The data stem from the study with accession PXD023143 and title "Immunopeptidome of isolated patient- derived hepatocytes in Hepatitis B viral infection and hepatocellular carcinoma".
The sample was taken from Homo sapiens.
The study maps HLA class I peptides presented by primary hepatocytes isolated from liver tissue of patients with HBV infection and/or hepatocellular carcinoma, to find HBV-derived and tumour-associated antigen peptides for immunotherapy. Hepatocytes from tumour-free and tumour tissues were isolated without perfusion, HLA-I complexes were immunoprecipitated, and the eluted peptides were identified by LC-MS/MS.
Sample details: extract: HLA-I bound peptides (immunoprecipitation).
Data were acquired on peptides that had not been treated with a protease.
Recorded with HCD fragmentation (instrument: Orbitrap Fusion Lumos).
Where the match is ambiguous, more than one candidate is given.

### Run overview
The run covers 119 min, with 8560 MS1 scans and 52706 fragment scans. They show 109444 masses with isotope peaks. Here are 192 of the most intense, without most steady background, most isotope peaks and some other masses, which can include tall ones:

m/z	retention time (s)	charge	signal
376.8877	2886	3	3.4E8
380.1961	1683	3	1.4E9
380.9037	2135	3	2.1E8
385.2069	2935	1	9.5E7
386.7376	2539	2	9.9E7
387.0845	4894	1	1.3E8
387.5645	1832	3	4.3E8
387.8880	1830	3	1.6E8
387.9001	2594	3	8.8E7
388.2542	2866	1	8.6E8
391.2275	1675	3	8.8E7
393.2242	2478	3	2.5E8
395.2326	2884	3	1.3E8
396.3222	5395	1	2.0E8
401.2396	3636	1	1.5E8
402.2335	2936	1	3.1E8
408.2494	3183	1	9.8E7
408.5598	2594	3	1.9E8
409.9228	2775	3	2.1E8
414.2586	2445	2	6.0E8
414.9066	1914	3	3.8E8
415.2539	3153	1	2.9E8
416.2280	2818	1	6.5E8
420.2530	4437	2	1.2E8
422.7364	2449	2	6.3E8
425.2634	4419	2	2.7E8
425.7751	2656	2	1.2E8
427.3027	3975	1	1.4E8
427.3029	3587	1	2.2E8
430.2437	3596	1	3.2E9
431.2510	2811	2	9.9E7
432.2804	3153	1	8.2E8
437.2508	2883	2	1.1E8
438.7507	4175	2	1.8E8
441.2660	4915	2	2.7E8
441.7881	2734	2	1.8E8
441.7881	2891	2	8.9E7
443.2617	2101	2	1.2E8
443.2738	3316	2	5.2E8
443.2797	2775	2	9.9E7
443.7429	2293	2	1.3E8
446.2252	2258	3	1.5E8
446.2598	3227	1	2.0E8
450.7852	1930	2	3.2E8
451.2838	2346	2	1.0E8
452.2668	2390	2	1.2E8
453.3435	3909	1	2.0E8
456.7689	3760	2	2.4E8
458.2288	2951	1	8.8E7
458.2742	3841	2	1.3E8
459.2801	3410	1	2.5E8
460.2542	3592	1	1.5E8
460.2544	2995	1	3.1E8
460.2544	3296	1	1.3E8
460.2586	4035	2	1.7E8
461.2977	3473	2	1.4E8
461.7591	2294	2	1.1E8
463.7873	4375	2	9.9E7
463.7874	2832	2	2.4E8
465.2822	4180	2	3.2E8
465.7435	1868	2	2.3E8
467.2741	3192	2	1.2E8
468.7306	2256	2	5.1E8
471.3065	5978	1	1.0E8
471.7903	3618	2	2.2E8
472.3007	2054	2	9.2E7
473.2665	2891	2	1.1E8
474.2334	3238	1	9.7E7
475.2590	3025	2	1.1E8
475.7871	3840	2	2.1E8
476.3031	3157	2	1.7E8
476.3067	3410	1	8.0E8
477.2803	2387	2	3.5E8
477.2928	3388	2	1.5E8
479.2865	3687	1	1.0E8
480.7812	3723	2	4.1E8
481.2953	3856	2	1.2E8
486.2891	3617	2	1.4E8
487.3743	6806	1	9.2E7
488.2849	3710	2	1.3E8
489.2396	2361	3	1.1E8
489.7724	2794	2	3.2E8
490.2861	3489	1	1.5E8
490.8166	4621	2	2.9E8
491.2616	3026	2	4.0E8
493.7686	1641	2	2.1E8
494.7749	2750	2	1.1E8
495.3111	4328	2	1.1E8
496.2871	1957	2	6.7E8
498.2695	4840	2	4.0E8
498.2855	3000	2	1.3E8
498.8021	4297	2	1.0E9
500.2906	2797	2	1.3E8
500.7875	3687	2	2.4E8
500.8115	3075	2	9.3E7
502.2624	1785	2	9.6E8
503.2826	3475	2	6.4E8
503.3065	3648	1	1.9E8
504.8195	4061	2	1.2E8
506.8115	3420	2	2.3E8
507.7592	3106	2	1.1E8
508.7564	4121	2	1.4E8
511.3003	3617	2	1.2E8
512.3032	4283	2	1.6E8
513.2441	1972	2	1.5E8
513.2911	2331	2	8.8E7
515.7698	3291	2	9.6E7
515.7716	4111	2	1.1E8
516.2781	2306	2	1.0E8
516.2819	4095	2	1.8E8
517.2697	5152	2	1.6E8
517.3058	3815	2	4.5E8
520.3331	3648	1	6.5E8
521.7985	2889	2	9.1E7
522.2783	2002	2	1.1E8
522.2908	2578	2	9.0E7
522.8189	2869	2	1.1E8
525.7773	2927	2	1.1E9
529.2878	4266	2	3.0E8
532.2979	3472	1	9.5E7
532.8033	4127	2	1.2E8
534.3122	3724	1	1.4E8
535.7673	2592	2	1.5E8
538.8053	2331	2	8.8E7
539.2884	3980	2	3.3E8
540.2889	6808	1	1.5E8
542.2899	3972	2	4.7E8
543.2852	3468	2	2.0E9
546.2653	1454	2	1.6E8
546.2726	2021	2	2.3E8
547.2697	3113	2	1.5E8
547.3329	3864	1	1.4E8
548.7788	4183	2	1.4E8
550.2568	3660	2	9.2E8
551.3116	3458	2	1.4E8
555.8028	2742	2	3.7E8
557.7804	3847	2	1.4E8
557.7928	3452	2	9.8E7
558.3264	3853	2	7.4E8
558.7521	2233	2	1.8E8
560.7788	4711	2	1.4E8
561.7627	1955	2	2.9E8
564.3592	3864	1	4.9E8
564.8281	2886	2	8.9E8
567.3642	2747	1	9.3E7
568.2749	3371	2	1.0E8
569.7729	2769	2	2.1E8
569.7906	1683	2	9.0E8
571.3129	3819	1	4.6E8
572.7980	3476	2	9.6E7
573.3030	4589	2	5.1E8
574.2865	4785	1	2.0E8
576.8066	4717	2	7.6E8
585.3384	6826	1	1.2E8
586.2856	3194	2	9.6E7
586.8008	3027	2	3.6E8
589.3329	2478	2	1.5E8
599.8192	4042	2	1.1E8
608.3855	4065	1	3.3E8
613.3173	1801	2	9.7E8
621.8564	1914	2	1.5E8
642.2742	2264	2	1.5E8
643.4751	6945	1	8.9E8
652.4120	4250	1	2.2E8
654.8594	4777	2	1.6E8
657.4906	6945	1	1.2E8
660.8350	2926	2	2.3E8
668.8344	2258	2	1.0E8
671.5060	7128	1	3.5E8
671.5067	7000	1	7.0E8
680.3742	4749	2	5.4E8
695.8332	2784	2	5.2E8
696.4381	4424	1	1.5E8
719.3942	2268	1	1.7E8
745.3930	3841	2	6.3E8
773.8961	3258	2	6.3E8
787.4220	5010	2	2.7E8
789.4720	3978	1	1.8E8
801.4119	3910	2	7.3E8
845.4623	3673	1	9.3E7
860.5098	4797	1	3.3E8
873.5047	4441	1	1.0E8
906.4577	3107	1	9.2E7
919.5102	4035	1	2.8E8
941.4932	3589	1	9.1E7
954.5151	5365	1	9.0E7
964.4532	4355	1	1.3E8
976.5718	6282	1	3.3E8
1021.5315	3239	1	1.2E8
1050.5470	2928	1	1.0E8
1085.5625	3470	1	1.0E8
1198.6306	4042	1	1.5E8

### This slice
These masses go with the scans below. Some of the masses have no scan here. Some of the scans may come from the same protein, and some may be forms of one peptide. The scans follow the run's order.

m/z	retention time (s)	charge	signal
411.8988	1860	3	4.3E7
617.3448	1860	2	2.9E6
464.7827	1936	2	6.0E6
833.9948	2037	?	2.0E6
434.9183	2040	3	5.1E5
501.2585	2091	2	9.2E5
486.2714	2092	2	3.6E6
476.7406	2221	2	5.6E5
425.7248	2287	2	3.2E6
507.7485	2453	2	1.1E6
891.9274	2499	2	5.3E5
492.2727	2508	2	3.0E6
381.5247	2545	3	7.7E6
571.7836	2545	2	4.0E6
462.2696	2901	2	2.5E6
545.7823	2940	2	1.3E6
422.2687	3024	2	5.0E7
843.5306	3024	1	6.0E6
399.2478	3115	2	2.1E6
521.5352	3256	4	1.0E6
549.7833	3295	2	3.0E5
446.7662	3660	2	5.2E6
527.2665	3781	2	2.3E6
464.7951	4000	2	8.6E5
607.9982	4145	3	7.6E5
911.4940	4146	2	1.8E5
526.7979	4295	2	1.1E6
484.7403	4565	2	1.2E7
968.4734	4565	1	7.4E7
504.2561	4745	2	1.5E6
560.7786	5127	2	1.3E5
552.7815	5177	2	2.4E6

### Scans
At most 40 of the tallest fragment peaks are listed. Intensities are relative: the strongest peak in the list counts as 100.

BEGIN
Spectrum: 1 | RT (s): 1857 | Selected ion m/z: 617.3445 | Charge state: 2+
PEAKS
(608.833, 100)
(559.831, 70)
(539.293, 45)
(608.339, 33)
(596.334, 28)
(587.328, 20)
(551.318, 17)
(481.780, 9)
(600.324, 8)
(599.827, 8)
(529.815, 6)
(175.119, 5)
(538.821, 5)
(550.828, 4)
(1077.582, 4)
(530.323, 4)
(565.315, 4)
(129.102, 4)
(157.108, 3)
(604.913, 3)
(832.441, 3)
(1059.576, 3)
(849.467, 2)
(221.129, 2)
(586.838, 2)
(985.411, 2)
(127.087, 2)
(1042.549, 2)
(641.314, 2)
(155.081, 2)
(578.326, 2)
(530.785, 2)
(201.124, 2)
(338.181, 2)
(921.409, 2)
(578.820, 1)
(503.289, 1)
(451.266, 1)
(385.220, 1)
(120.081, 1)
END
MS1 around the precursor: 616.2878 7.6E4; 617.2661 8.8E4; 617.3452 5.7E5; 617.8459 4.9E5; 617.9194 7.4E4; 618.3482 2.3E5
Suggested sequence: DIRNQRIYR, probability 0.99
Ions assigned:
- y1, 175.119
- y2, 338.181
- y3, 451.266
- y6, 849.467
- y7++, 503.289
- y8++, 559.831
- b3, 385.220
- b8, 1059.576
- y1-H2O, 157.108
- y6-NH3, 832.441
- y8-NH3++, 551.318
- b8-NH3, 1042.549
- a2, 201.124
- prec-H2O++, 608.339
- prec-NH3++, 608.833

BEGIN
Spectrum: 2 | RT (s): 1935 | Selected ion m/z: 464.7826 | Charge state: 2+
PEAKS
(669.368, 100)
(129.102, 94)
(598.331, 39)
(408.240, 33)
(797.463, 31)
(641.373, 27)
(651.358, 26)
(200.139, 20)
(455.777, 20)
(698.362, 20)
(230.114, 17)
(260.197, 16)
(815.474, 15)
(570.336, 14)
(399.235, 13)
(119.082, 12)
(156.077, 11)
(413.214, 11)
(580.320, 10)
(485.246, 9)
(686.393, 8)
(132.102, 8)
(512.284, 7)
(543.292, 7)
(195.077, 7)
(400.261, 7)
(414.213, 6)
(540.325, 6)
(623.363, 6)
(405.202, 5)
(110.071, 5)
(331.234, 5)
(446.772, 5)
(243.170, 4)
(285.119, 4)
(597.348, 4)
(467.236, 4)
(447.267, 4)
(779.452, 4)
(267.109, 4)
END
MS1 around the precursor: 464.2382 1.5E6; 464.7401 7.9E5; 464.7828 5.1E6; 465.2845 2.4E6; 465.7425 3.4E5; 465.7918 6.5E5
Suggested sequence: EQRAIAKI, probability 0.99
Ions assigned:
- y1, 132.102
- y2, 260.197
- y3, 331.234
- y7++, 400.261
- b3, 414.213
- b4, 485.246
- b5, 598.331
- b6, 669.368
- b7, 797.463
- b7++, 399.235
- y2-NH3, 243.170
- b4-H2O, 467.236
- b5-H2O, 580.320
- b6-H2O, 651.358
- b7-H2O, 779.452
- a2, 230.114
- a5, 570.336
- a6, 641.373
- prec-H2O++, 455.777
- internal-AK, 200.139

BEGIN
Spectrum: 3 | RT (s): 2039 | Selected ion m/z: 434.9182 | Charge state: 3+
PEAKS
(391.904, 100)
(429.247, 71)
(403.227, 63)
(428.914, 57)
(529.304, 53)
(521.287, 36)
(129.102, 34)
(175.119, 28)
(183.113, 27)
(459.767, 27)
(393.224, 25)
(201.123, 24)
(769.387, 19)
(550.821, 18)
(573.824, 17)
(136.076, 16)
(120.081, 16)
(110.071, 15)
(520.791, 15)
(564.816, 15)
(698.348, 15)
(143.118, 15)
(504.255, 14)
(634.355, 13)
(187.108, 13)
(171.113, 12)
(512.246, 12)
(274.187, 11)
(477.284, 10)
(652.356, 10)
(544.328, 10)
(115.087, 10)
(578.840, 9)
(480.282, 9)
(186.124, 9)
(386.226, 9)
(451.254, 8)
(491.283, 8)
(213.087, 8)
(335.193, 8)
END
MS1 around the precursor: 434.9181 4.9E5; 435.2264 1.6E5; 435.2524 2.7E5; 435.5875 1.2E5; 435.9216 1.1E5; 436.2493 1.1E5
Suggested sequence: EVRQRLQAFR, probability 0.99
Ions assigned:
- y1, 175.119
- y3, 393.224
- y4, 521.287
- y7++, 459.767
- y9+++, 391.904
- b5++, 335.193
- b8++, 491.283
- b9++, 564.816
- y4-NH3, 504.255
- y7-NH3++, 451.254
- y8-NH3++, 529.304
- y9-NH3++, 578.840
- b5-NH3, 652.356
- a2, 201.123
- prec-H2O+++, 428.914
- prec-NH3+++, 429.247
- immonium F, 120.081

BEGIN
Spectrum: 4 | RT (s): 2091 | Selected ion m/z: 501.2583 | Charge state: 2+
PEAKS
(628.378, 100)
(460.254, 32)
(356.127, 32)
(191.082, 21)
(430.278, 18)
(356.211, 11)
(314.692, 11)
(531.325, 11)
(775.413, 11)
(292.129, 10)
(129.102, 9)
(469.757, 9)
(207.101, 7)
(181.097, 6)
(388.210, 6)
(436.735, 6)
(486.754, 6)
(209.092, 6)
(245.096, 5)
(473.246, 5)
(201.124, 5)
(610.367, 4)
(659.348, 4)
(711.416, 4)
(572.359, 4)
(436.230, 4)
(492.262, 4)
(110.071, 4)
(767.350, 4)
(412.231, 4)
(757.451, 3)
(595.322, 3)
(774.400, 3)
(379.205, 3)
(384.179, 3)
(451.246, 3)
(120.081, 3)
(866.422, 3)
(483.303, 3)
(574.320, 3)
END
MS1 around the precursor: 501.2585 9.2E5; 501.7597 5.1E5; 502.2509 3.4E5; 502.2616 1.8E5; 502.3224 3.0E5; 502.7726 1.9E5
Suggested sequence: EPM(+15.99)PTGRVV, probability 0.99
Ions assigned:
- y4, 430.278
- y5, 531.325
- y6, 628.378
- y6++, 314.692
- y7, 775.413
- y7++, 388.210
- y8++, 436.735
- y6-H2O, 610.367
- y7-CH4SO, 711.416
- y7-CH4SO++, 356.211
- y7-H2O++, 379.205
- b2-H2O, 209.092
- b3-H2O, 356.127
- b7-H2O, 767.350
- b7-H2O++, 384.179
- b8-H2O, 866.422
- internal-PM(+15.99), 245.096
- internal-PTGR, 412.231

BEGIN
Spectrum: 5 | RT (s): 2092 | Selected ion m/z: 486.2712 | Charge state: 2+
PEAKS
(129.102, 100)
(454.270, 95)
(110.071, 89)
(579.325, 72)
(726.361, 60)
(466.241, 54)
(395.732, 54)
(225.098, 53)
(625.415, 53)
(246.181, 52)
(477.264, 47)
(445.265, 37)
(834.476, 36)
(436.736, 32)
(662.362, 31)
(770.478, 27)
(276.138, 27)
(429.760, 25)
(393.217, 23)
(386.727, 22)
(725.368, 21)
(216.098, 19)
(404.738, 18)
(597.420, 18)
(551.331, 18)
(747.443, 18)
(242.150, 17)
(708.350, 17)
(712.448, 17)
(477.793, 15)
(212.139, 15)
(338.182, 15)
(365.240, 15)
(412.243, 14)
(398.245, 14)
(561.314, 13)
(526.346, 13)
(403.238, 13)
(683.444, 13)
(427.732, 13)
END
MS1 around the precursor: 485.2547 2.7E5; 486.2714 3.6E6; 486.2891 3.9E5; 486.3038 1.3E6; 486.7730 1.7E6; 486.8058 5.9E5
Suggested sequence: HSIQIM(+15.99)KV, probability 0.99
Ions assigned:
- y2, 246.181
- y3, 393.217
- y6, 747.443
- y7, 834.476
- b2, 225.098
- b3, 338.182
- b4, 466.241
- b5, 579.325
- b6, 726.361
- b7++, 427.732
- y6-CH4SO, 683.444
- y7-CH4SO, 770.478
- b5-H2O, 561.314
- b6-CH4SO, 662.362
- b6-H2O, 708.350
- a5, 551.331
- prec-CH4SO++, 454.270
- prec-H2O++, 477.264
- internal-IQ, 242.150
- internal-M(+15.99)K, 276.138
- immonium H, 110.071

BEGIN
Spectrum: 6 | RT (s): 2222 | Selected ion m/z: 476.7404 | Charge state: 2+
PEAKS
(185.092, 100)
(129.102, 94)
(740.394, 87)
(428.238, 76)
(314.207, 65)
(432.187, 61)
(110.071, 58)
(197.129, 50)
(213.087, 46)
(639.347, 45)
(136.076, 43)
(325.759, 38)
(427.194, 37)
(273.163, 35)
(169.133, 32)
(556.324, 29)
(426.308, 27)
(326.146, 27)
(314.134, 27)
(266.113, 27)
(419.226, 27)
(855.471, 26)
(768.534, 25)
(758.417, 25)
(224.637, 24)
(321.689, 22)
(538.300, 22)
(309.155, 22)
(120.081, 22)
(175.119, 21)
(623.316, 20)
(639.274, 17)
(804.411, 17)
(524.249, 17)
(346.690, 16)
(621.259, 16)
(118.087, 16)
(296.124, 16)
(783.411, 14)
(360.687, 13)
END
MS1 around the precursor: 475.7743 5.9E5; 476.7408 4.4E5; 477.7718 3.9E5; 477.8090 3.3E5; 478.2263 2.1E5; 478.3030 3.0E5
Suggested sequence: DPTTSHPVV, probability 0.99
Ions assigned:
- y1, 118.087
- y3, 314.207
- y5, 538.300
- y6, 639.347
- y7, 740.394
- y8++, 419.226
- b2, 213.087
- b3, 314.134
- b6, 639.274
- b3-H2O, 296.124
- b6-H2O, 621.259
- a2, 185.092
- internal-TSH, 326.146
- internal-TTSH, 427.194
- internal-PTTSH, 524.249
- immonium H, 110.071

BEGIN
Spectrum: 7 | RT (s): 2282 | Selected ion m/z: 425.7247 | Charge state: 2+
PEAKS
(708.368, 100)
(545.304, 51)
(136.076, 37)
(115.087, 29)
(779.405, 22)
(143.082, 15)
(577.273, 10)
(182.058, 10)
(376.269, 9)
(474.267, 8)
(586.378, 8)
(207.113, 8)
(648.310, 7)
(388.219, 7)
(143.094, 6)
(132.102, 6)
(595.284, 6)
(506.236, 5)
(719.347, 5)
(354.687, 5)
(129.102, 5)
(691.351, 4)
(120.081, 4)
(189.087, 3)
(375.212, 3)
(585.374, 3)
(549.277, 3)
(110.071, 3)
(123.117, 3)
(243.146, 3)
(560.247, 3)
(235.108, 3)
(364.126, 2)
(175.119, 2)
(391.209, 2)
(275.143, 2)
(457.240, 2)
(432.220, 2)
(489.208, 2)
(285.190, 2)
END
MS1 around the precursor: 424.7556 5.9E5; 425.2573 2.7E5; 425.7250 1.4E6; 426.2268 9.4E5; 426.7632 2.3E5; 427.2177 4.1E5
Suggested sequence: AAYARDAL, probability 0.99
Ions assigned:
- y1, 132.102
- y4, 474.267
- y5, 545.304
- y6, 708.368
- y6++, 354.687
- y7, 779.405
- b2, 143.082
- b6, 648.310
- b7, 719.347
- y4-NH3, 457.240
- a2, 115.087
- a7, 691.351
- internal-AY-CO, 207.113
- internal-AY, 235.108
- internal-YAR, 391.209
- internal-YARD, 506.236
- immonium Y, 136.076

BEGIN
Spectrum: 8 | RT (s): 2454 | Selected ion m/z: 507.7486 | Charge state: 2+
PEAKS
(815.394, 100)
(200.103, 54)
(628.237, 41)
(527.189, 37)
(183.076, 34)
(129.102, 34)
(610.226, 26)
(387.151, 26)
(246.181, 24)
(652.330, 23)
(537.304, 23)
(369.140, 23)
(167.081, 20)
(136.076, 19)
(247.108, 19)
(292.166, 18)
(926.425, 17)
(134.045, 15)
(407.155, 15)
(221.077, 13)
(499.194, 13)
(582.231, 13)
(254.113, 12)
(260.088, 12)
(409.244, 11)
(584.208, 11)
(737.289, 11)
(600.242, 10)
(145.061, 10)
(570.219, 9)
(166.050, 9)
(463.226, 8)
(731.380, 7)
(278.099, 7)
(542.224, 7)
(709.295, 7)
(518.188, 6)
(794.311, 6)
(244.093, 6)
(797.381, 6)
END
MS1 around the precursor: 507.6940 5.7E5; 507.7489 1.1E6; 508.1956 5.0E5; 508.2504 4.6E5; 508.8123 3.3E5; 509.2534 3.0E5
Suggested sequence: AQYDGAYKV, probability 0.99
Ions assigned:
- y2, 246.181
- y3, 409.244
- y5, 537.304
- y6, 652.330
- y7, 815.394
- b2, 200.103
- y7-H2O, 797.381
- y8-NH3, 926.425
- y8-H2O++, 463.226
- b2-NH3, 183.076
- b5-NH3, 518.188
- internal-DGA, 244.093
- internal-YK, 292.166
- internal-QYD, 407.155
- immonium Y, 136.076

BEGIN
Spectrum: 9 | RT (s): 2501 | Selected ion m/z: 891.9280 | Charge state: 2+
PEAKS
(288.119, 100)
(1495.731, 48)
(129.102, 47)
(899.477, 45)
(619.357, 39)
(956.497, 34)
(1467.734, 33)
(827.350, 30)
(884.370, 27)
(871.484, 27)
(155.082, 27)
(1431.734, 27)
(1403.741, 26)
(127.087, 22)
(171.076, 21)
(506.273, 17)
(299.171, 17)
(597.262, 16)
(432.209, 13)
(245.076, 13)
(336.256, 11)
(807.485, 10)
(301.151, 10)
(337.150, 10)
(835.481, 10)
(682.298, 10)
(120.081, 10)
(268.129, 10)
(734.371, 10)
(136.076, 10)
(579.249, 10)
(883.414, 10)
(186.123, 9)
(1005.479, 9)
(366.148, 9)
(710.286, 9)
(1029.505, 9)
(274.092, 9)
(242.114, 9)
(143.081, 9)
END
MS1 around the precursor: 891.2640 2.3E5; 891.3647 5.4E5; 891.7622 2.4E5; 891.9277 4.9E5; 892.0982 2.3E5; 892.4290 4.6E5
Suggested sequence: none found

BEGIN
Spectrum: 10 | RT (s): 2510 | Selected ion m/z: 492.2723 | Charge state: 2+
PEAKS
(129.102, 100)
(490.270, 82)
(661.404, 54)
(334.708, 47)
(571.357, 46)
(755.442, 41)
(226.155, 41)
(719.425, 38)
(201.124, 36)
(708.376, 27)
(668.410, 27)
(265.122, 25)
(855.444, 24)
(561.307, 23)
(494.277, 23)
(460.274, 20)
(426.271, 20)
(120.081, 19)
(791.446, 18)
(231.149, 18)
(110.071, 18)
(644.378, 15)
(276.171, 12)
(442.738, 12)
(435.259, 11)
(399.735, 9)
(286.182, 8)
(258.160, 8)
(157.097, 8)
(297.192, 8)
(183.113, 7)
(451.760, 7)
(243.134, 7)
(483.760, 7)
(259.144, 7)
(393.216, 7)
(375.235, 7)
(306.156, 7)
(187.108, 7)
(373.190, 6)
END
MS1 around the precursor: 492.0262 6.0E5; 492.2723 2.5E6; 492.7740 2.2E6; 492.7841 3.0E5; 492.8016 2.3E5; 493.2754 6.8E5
Suggested sequence: KFFAPKM(+15.99)V, probability 0.99
Ions assigned:
- y2, 265.122
- y3, 393.216
- y4, 490.270
- y5, 561.307
- y6, 708.376
- y7, 855.444
- b2, 276.171
- b4, 494.277
- b6, 719.425
- y2-CH4SO, 201.124
- y4-CH4SO, 426.271
- y6-CH4SO, 644.378
- y7-CH4SO, 791.446
- b2-H2O, 258.160
- b2-NH3, 259.144
- prec-CH4SO++, 460.274
- prec-NH3++, 483.760
- internal-APK, 297.192
- internal-PKM(+15.99), 373.190
- immonium F, 120.081
Apparently also in the isolation window: EVSPPVTVR (2+), giving y3 375.235, y5 571.357, y6 668.410, y7 755.442

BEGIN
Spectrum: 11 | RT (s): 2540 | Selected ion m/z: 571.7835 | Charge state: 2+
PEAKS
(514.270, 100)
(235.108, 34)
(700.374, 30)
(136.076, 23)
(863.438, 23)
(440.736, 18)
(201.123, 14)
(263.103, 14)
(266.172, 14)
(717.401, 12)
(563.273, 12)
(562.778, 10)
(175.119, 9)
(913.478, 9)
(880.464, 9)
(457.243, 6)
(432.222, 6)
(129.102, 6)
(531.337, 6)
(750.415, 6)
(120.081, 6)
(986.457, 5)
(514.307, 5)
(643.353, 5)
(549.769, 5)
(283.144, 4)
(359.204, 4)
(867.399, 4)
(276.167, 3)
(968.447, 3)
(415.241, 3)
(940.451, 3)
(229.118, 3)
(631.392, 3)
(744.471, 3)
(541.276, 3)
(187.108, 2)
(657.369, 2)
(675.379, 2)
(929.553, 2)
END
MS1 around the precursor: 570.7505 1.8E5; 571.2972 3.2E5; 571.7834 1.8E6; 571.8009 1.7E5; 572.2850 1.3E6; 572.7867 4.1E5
Suggested sequence: DFYGEVRTR, probability 0.99
Ions assigned:
- y1, 175.119
- y2, 276.167
- y4, 531.337
- y4++, 266.172
- y6, 717.401
- y6++, 359.204
- y7, 880.464
- y7++, 440.736
- y8++, 514.270
- b2, 263.103
- b7, 867.399
- b8, 968.447
- y3-NH3, 415.241
- y4-NH3, 514.307
- y5-NH3, 643.353
- y6-NH3, 700.374
- y7-NH3, 863.438
- y7-NH3++, 432.222
- a2, 235.108
- a8, 940.451
- prec-H2O++, 562.778
- prec-NH3++, 563.273
- internal-EV-CO, 201.123
- internal-EV, 229.118
- immonium F, 120.081
- immonium Y, 136.076

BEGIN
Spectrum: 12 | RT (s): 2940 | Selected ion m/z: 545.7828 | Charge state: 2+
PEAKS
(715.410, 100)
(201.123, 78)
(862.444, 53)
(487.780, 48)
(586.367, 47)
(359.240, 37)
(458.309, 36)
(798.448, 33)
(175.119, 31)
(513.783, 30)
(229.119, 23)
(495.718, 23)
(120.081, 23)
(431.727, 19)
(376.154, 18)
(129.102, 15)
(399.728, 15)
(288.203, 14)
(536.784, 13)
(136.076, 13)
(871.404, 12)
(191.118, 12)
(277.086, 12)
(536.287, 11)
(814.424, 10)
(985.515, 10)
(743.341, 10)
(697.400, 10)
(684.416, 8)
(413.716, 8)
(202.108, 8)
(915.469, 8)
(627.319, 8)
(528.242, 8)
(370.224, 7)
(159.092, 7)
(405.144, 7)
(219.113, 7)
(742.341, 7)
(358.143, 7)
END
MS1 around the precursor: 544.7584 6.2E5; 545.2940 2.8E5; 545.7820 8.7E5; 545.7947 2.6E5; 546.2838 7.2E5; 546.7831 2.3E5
Suggested sequence: DLM(+15.99)EQVALR, probability 0.99
Ions assigned:
- y1, 175.119
- y2, 288.203
- y3, 359.240
- y4, 458.309
- y5, 586.367
- y6, 715.410
- y7, 862.444
- y7++, 431.727
- b2, 229.119
- b3, 376.154
- y6-H2O, 697.400
- y7-CH4SO, 798.448
- y7-CH4SO++, 399.728
- b3-H2O, 358.143
- a2, 201.123
- prec-CH4SO++, 513.783
- internal-M(+15.99)E, 277.086
- internal-M(+15.99)EQ, 405.144

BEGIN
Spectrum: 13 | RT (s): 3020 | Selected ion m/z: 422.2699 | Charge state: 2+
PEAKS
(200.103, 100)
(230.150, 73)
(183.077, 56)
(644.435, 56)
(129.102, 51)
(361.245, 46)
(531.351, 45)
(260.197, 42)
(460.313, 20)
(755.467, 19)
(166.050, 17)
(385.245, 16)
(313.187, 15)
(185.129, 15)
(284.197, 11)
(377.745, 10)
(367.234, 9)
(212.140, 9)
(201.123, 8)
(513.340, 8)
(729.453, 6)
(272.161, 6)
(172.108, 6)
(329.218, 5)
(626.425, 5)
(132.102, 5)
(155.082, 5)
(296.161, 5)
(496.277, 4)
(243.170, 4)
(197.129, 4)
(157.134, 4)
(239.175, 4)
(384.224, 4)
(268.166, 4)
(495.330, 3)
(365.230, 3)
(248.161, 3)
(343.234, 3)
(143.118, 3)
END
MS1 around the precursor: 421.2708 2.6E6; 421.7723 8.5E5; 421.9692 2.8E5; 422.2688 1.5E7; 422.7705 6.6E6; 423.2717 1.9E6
Suggested sequence: AQLAVTKI, probability 0.99
Ions assigned:
- y1, 132.102
- y2, 260.197
- y3, 361.245
- y4, 460.313
- y5, 531.351
- y6, 644.435
- b2, 200.103
- b3, 313.187
- b4, 384.224
- y2-NH3, 243.170
- y3-H2O, 343.234
- y5-H2O, 513.340
- y6-H2O, 626.425
- y7-NH3, 755.467
- y7-H2O++, 377.745
- b2-NH3, 183.077
- b3-NH3, 296.161
- a2, 172.108
- internal-LA-CO, 157.134
- internal-LA, 185.129
- internal-VT, 201.123
- internal-TK-H2O, 212.140
- internal-TK, 230.150
- internal-AVT, 272.161
- internal-LAV, 284.197
- internal-VTK, 329.218
- internal-LAVT, 385.245

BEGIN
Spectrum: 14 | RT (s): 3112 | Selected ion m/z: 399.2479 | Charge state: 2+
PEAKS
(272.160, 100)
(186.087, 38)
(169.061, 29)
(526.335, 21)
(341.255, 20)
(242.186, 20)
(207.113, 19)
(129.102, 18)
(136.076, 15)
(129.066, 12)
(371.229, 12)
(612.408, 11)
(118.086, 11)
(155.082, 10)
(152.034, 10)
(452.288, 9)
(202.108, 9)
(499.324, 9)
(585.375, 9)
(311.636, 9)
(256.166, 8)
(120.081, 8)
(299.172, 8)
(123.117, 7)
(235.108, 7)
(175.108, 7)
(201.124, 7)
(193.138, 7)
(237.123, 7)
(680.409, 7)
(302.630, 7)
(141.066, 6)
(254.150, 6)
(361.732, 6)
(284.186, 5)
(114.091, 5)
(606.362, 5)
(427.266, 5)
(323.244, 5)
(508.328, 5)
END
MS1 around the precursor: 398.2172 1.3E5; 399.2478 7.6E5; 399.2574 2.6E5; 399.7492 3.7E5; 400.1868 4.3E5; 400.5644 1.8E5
Suggested sequence: GQLKVPGV, probability 0.99
Ions assigned:
- y1, 118.086
- y2, 175.108
- y3, 272.160
- y4, 371.229
- y5, 499.324
- y6, 612.408
- b2, 186.087
- b3, 299.172
- b4, 427.266
- b5, 526.335
- b7, 680.409
- y3-H2O, 254.150
- b2-NH3, 169.061
- b5-H2O, 508.328
- b6-NH3, 606.362
- internal-PG, 155.082
- internal-LK, 242.186
- internal-LKV, 341.255

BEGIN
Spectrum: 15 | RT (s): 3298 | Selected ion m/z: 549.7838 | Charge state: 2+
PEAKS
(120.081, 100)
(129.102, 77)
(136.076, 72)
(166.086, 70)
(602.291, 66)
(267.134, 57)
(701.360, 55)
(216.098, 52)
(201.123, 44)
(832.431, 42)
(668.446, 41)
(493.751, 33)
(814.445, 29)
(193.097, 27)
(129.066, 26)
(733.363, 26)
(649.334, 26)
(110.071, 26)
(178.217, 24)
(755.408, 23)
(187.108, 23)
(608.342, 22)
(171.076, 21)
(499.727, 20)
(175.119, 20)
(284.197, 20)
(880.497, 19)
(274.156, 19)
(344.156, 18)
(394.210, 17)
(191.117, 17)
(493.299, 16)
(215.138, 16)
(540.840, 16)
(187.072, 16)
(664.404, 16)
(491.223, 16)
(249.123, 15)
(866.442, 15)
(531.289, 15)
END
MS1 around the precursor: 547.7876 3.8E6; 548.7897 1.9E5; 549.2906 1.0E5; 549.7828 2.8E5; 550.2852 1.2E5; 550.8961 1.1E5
Suggested sequence: TNQFKNVTF, probability 0.99
Ions assigned:
- y1, 166.086
- y2, 267.134
- y5, 608.342
- y6, 755.408
- b2, 216.098
- b3, 344.156
- b4, 491.223
- b6, 733.363
- b7, 832.431
- y2-H2O, 249.123
- y7-NH3, 866.442
- b5-NH3, 602.291
- internal-VT, 201.123
- immonium F, 120.081

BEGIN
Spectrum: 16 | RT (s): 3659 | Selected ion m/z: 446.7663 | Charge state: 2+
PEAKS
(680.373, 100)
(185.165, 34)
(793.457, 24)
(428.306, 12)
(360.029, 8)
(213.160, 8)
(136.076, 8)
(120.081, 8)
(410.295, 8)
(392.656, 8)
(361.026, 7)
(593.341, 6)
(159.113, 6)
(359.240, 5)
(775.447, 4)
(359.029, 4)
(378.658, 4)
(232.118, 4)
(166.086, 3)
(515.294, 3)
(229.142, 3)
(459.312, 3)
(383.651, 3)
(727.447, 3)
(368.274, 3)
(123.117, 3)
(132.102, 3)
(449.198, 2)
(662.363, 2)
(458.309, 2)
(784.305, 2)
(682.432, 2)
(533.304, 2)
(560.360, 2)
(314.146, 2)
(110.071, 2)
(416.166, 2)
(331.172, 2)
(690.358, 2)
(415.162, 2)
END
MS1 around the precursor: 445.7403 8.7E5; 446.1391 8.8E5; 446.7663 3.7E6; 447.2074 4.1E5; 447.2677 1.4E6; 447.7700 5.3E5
Suggested sequence: VLSSRLAF, probability 0.95
Ions assigned:
- y1, 166.086
- y5, 593.341
- y6, 680.373
- y7, 793.457
- b2, 213.160
- b7, 727.447
- y6-H2O, 662.363
- y7-H2O, 775.447
- a2, 185.165
- internal-SSR, 331.172
- immonium F, 120.081

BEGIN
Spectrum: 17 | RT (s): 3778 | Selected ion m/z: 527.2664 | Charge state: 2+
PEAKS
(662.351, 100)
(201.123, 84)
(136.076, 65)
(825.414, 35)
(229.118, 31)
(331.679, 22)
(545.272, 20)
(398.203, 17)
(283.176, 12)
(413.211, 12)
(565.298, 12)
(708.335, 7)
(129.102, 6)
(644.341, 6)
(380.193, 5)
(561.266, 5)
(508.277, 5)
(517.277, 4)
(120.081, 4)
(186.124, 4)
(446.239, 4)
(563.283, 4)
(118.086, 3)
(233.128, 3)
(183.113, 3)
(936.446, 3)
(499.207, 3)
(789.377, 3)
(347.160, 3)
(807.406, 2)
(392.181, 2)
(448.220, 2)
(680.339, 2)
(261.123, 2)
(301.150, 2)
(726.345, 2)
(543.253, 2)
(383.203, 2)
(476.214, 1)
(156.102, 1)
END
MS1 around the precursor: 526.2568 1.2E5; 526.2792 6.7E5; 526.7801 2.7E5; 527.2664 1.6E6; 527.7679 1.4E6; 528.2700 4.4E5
Suggested sequence: DIYPGKDFV, probability 0.99
Ions assigned:
- y1, 118.086
- y4, 508.277
- y5, 565.298
- y6, 662.351
- y6++, 331.679
- y7, 825.414
- y7++, 413.211
- b2, 229.118
- b3, 392.181
- b7, 789.377
- b8, 936.446
- y6-H2O, 644.341
- y7-H2O, 807.406
- a2, 201.123
- internal-GK, 186.124
- internal-YP-CO, 233.128
- internal-YP, 261.123
- internal-PGK, 283.176
- internal-GKD, 301.150
- internal-PGKD, 398.203
- internal-YPGK, 446.239
- internal-GKDF, 448.220
- internal-PGKDF, 545.272
- immonium F, 120.081
- immonium Y, 136.076

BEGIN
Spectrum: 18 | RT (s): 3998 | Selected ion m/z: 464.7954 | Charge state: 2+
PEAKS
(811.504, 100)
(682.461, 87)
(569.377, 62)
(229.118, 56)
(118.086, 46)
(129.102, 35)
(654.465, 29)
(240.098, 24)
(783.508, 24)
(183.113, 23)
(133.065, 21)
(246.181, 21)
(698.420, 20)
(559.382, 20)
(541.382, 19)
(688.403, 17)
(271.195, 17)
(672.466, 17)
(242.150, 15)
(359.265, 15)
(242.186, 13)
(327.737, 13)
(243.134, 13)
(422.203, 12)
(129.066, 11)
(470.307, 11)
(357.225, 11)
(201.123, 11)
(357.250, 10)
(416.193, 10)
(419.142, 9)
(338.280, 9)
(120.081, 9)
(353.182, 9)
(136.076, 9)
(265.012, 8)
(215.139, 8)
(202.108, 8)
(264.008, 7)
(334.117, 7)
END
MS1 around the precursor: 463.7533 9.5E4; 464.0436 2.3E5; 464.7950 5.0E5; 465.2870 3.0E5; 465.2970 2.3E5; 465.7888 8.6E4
Suggested sequence: LSRIVLEV, probability 0.99
Ions assigned:
- y1, 118.086
- b2, 201.123
- b3, 357.225
- b4, 470.307
- b5, 569.377
- b6, 682.461
- b7, 811.504
- y2-H2O, 229.118
- b2-H2O, 183.113
- a5, 541.382
- a6, 654.465
- a7, 783.508
- internal-LE-CO, 215.139
- internal-LE, 243.134

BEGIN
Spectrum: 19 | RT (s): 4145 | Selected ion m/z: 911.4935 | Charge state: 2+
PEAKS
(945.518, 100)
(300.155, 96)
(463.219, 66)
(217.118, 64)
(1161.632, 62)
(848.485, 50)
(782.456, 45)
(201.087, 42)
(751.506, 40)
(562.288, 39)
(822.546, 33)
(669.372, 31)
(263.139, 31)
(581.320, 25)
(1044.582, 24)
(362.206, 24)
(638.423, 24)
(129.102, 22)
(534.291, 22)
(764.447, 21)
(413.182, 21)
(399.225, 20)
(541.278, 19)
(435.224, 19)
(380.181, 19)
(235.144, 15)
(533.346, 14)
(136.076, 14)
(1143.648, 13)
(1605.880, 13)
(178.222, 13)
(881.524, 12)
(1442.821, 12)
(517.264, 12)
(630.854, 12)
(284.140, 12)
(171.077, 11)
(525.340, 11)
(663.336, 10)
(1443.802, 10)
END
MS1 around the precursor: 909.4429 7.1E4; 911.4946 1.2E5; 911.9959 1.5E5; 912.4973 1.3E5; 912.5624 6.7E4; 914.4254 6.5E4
Suggested sequence: AEVYVVPWEKKIYPT, probability 0.99
Ions assigned:
- y2, 217.118
- y3, 380.181
- y9, 1161.632
- y9++, 581.320
- y10++, 630.854
- b2, 201.087
- b3, 300.155
- b4, 463.219
- b5, 562.288
- b12, 1442.821
- b13, 1605.880
- a4, 435.224
- a5, 534.291
- internal-VY-CO, 235.144
- internal-VY, 263.139
- internal-PW, 284.140
- internal-VYV, 362.206
- internal-PWE, 413.182
- internal-KKIY, 533.346
- internal-PWEK, 541.278
- internal-PWEKK, 669.372
- internal-PWEKKI, 782.456
- immonium Y, 136.076

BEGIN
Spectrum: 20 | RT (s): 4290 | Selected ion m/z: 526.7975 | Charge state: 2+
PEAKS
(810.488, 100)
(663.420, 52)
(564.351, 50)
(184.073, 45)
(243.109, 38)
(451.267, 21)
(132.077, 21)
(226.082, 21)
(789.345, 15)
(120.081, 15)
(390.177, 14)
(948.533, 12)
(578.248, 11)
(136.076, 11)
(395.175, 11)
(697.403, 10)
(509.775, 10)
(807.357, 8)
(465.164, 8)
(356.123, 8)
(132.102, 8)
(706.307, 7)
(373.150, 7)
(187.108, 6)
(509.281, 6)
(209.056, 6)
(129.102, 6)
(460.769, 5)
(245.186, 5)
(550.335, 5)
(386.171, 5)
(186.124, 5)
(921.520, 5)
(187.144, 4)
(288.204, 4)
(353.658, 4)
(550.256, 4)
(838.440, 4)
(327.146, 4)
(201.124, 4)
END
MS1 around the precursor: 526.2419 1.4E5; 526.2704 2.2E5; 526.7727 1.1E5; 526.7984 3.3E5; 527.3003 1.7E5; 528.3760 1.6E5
Suggested sequence: NQFVLYRI, probability 0.99
Ions assigned:
- y1, 132.102
- y2, 288.204
- y3, 451.267
- y4, 564.351
- y5, 663.420
- y6, 810.488
- b2, 243.109
- b3, 390.177
- y7-NH3, 921.520
- b2-NH3, 226.082
- b3-NH3, 373.150
- immonium F, 120.081
- immonium Y, 136.076

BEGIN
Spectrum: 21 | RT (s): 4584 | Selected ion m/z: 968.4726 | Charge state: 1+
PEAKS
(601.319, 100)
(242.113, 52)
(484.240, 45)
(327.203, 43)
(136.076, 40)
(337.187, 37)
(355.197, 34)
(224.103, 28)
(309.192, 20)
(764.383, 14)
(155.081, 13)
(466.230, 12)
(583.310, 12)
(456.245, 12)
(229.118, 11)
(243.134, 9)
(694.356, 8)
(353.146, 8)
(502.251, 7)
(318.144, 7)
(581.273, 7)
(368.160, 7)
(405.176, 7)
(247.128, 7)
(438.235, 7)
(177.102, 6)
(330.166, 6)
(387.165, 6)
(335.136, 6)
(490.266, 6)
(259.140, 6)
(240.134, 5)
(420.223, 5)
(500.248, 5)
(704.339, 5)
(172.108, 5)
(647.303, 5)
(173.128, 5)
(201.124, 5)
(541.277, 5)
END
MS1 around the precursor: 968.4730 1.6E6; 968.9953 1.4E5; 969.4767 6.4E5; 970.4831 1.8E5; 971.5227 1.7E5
Suggested sequence: GFYPGSIEV, probability 0.90
Ions assigned:
- y2, 247.128
- y6, 601.319
- y7, 764.383
- b3, 368.160
- y2-H2O, 229.118
- y6-H2O, 583.310
- b7-H2O, 704.339
- a2, 177.102
- internal-PGS-H2O, 224.103
- internal-PGS, 242.113
- internal-YPG, 318.144
- internal-SIE, 330.166
- internal-PGSI, 355.197
- internal-YPGS, 405.176
- internal-PGSIE, 484.240
- immonium Y, 136.076

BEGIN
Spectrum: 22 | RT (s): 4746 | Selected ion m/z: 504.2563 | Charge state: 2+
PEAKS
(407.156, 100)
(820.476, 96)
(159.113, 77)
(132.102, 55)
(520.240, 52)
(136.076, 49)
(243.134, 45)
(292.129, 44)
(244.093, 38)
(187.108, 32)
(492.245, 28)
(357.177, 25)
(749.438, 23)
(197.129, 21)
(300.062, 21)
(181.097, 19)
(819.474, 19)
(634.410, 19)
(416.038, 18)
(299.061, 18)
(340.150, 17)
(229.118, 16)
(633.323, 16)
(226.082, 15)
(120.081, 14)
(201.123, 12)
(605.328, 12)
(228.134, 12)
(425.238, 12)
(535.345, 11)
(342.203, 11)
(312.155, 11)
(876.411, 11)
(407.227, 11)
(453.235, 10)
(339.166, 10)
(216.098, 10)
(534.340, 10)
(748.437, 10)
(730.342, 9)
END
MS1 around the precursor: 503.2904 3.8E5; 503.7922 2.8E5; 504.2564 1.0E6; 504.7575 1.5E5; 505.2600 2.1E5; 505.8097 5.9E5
Suggested sequence: YQDILNEI, probability 0.99
Ions assigned:
- y1, 132.102
- b2, 292.129
- b3, 407.156
- b4, 520.240
- b5, 633.323
- b7, 876.411
- y2-H2O, 243.134
- y3-H2O, 357.177
- b6-NH3, 730.342
- a4, 492.245
- a5, 605.328
- internal-DIL, 342.203
- immonium Y, 136.076

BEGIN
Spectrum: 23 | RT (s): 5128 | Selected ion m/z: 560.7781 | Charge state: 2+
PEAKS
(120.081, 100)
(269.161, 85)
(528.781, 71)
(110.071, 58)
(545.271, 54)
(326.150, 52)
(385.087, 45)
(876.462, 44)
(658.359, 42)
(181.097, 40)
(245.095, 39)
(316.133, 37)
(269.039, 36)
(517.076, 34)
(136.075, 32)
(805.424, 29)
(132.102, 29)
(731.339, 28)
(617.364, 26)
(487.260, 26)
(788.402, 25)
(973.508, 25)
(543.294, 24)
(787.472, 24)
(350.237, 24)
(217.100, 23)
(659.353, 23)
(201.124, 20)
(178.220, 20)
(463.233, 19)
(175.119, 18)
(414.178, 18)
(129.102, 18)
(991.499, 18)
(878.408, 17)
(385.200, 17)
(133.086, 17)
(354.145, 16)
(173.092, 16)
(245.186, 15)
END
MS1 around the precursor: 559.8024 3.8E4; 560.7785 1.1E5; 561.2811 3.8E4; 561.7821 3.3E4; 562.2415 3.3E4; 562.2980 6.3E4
Suggested sequence: M(+15.99)PAFIFEHI, probability 0.99
Ions assigned:
- y1, 132.102
- y2, 269.161
- y4, 545.271
- y5, 658.359
- y6, 805.424
- y7, 876.462
- y8, 973.508
- y8++, 487.260
- b2, 245.095
- b3, 316.133
- b2-CH4SO, 181.097
- b6-CH4SO, 659.353
- b7-CH4SO, 788.402
- a2, 217.100
- prec-CH4SO++, 528.781
- internal-FEH, 414.178
- immonium H, 110.071
- immonium F, 120.081

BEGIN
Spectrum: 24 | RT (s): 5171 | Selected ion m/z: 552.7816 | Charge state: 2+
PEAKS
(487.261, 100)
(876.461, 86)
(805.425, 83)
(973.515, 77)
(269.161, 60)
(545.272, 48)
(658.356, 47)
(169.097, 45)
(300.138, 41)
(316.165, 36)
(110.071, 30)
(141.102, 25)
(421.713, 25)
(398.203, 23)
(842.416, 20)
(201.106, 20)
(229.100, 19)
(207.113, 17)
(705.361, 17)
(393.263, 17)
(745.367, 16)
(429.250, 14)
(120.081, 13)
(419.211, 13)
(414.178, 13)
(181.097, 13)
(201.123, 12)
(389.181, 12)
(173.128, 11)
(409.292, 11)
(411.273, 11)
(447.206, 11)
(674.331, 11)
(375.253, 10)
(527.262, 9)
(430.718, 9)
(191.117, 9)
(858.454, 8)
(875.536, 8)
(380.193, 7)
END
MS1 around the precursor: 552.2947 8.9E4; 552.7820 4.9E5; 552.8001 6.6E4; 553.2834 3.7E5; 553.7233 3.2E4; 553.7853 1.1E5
Compared with scan 23, the neutral mass is about 15.99 Da lighter. Shared peaks include that scan's y2, y4, y5, y6, y7, y8 and y8++. Shifted by that mass: scan 23's b2 to 229.100, b3 to 300.138.
Suggested sequence: MPAFIFEHI, probability 0.99
Ions assigned:
- y2, 269.161
- y3, 398.203
- y4, 545.272
- y5, 658.356
- y6, 805.425
- y7, 876.461
- y8, 973.515
- y8++, 487.261
- b2, 229.100
- b3, 300.138
- b4, 447.206
- y3-H2O, 380.193
- y4-H2O, 527.262
- y7-H2O, 858.454
- a2, 201.106
- a4, 419.211
- internal-PA-CO, 141.102
- internal-PA, 169.097
- internal-PAF, 316.165
- internal-FEH, 414.178
- internal-PAFI, 429.250
- internal-PAFIFE, 705.361
- immonium H, 110.071
- immonium F, 120.081

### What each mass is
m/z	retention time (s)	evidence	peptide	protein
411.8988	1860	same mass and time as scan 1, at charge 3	DIRNQRIYR	IQGAP2
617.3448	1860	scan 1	DIRNQRIYR	IQGAP2
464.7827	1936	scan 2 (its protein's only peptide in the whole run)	EQRAIAKI	EIF4G2 (rests on one peptide)
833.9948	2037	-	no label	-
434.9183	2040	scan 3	EVRQRLQAFR	APOA5
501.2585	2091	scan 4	EPM(+15.99)PTGRVV	DIS3L
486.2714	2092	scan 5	HSIQIM(+15.99)KV	RPL18A
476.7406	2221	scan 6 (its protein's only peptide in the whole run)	DPTTSHPVV	CTPS1 (rests on one peptide)
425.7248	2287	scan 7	AAYARDAL	MYO1C
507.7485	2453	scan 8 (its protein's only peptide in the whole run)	AQYDGAYKV	PDHB (rests on one peptide)
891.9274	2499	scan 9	no label	-
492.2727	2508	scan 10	KFFAPKM(+15.99)V	IQGAP2
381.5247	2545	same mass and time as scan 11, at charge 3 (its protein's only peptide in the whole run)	DFYGEVRTR	PTEN (rests on one peptide)
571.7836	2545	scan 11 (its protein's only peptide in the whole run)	DFYGEVRTR	PTEN (rests on one peptide)
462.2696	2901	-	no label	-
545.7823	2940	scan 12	DLM(+15.99)EQVALR	APOA5
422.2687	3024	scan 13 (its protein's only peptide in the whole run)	AQLAVTKI	UBR7 (rests on one peptide)
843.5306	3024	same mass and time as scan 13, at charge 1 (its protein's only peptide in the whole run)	AQLAVTKI	UBR7 (rests on one peptide)
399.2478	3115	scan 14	GQLKVPGV	GUSB
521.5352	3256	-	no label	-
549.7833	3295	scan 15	TNQFKNVTF	IQGAP2
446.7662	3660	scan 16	VLSSRLAF	HLA-DRB3
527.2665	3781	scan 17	DIYPGKDFV	KNG1
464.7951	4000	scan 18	LSRIVLEV	FBXO31
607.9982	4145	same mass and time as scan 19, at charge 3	AEVYVVPWEKKIYPT	KNG1
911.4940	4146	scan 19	AEVYVVPWEKKIYPT	KNG1
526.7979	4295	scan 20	NQFVLYRI	KNG1
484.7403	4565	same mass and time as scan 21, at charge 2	GFYPGSIEV	HLA-DRB3 (or a close relative)
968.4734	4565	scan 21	GFYPGSIEV	HLA-DRB3 (or a close relative)
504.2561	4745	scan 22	YQDILNEI	IQGAP2
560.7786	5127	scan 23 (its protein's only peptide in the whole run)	M(+15.99)PAFIFEHI	SDCBP (rests on one peptide)
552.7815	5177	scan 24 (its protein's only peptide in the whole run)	MPAFIFEHI	SDCBP (rests on one peptide)

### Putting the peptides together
- Scans 1, 10, 15 and 22: 4 peptides of Ras GTPase-activating-like protein IQGAP2 (IQGAP2, Q13576). These scans cover residues 80-87, 1393-1400, 1403-1411 and 1500-1508 of its 1575 residues.
- Scans 3 and 12: 2 peptides of Apolipoprotein A-V (APOA5, Q6Q788). These scans cover residues 135-143 and 280-289 of its 366 residues.
- Scans 16 and 21: 2 peptides of HLA class II histocompatibility antigen, DR beta 3 chain (HLA-DRB3, P79483). These scans cover residues 21-28 and 150-158 of its 266 residues. 1 of the peptides could also come from a close relative.
- Scans 17, 19 and 20: 3 peptides of Kininogen-1 (KNG1, P01042). These scans cover residues 52-59, 249-257 and 353-367 of its 644 residues.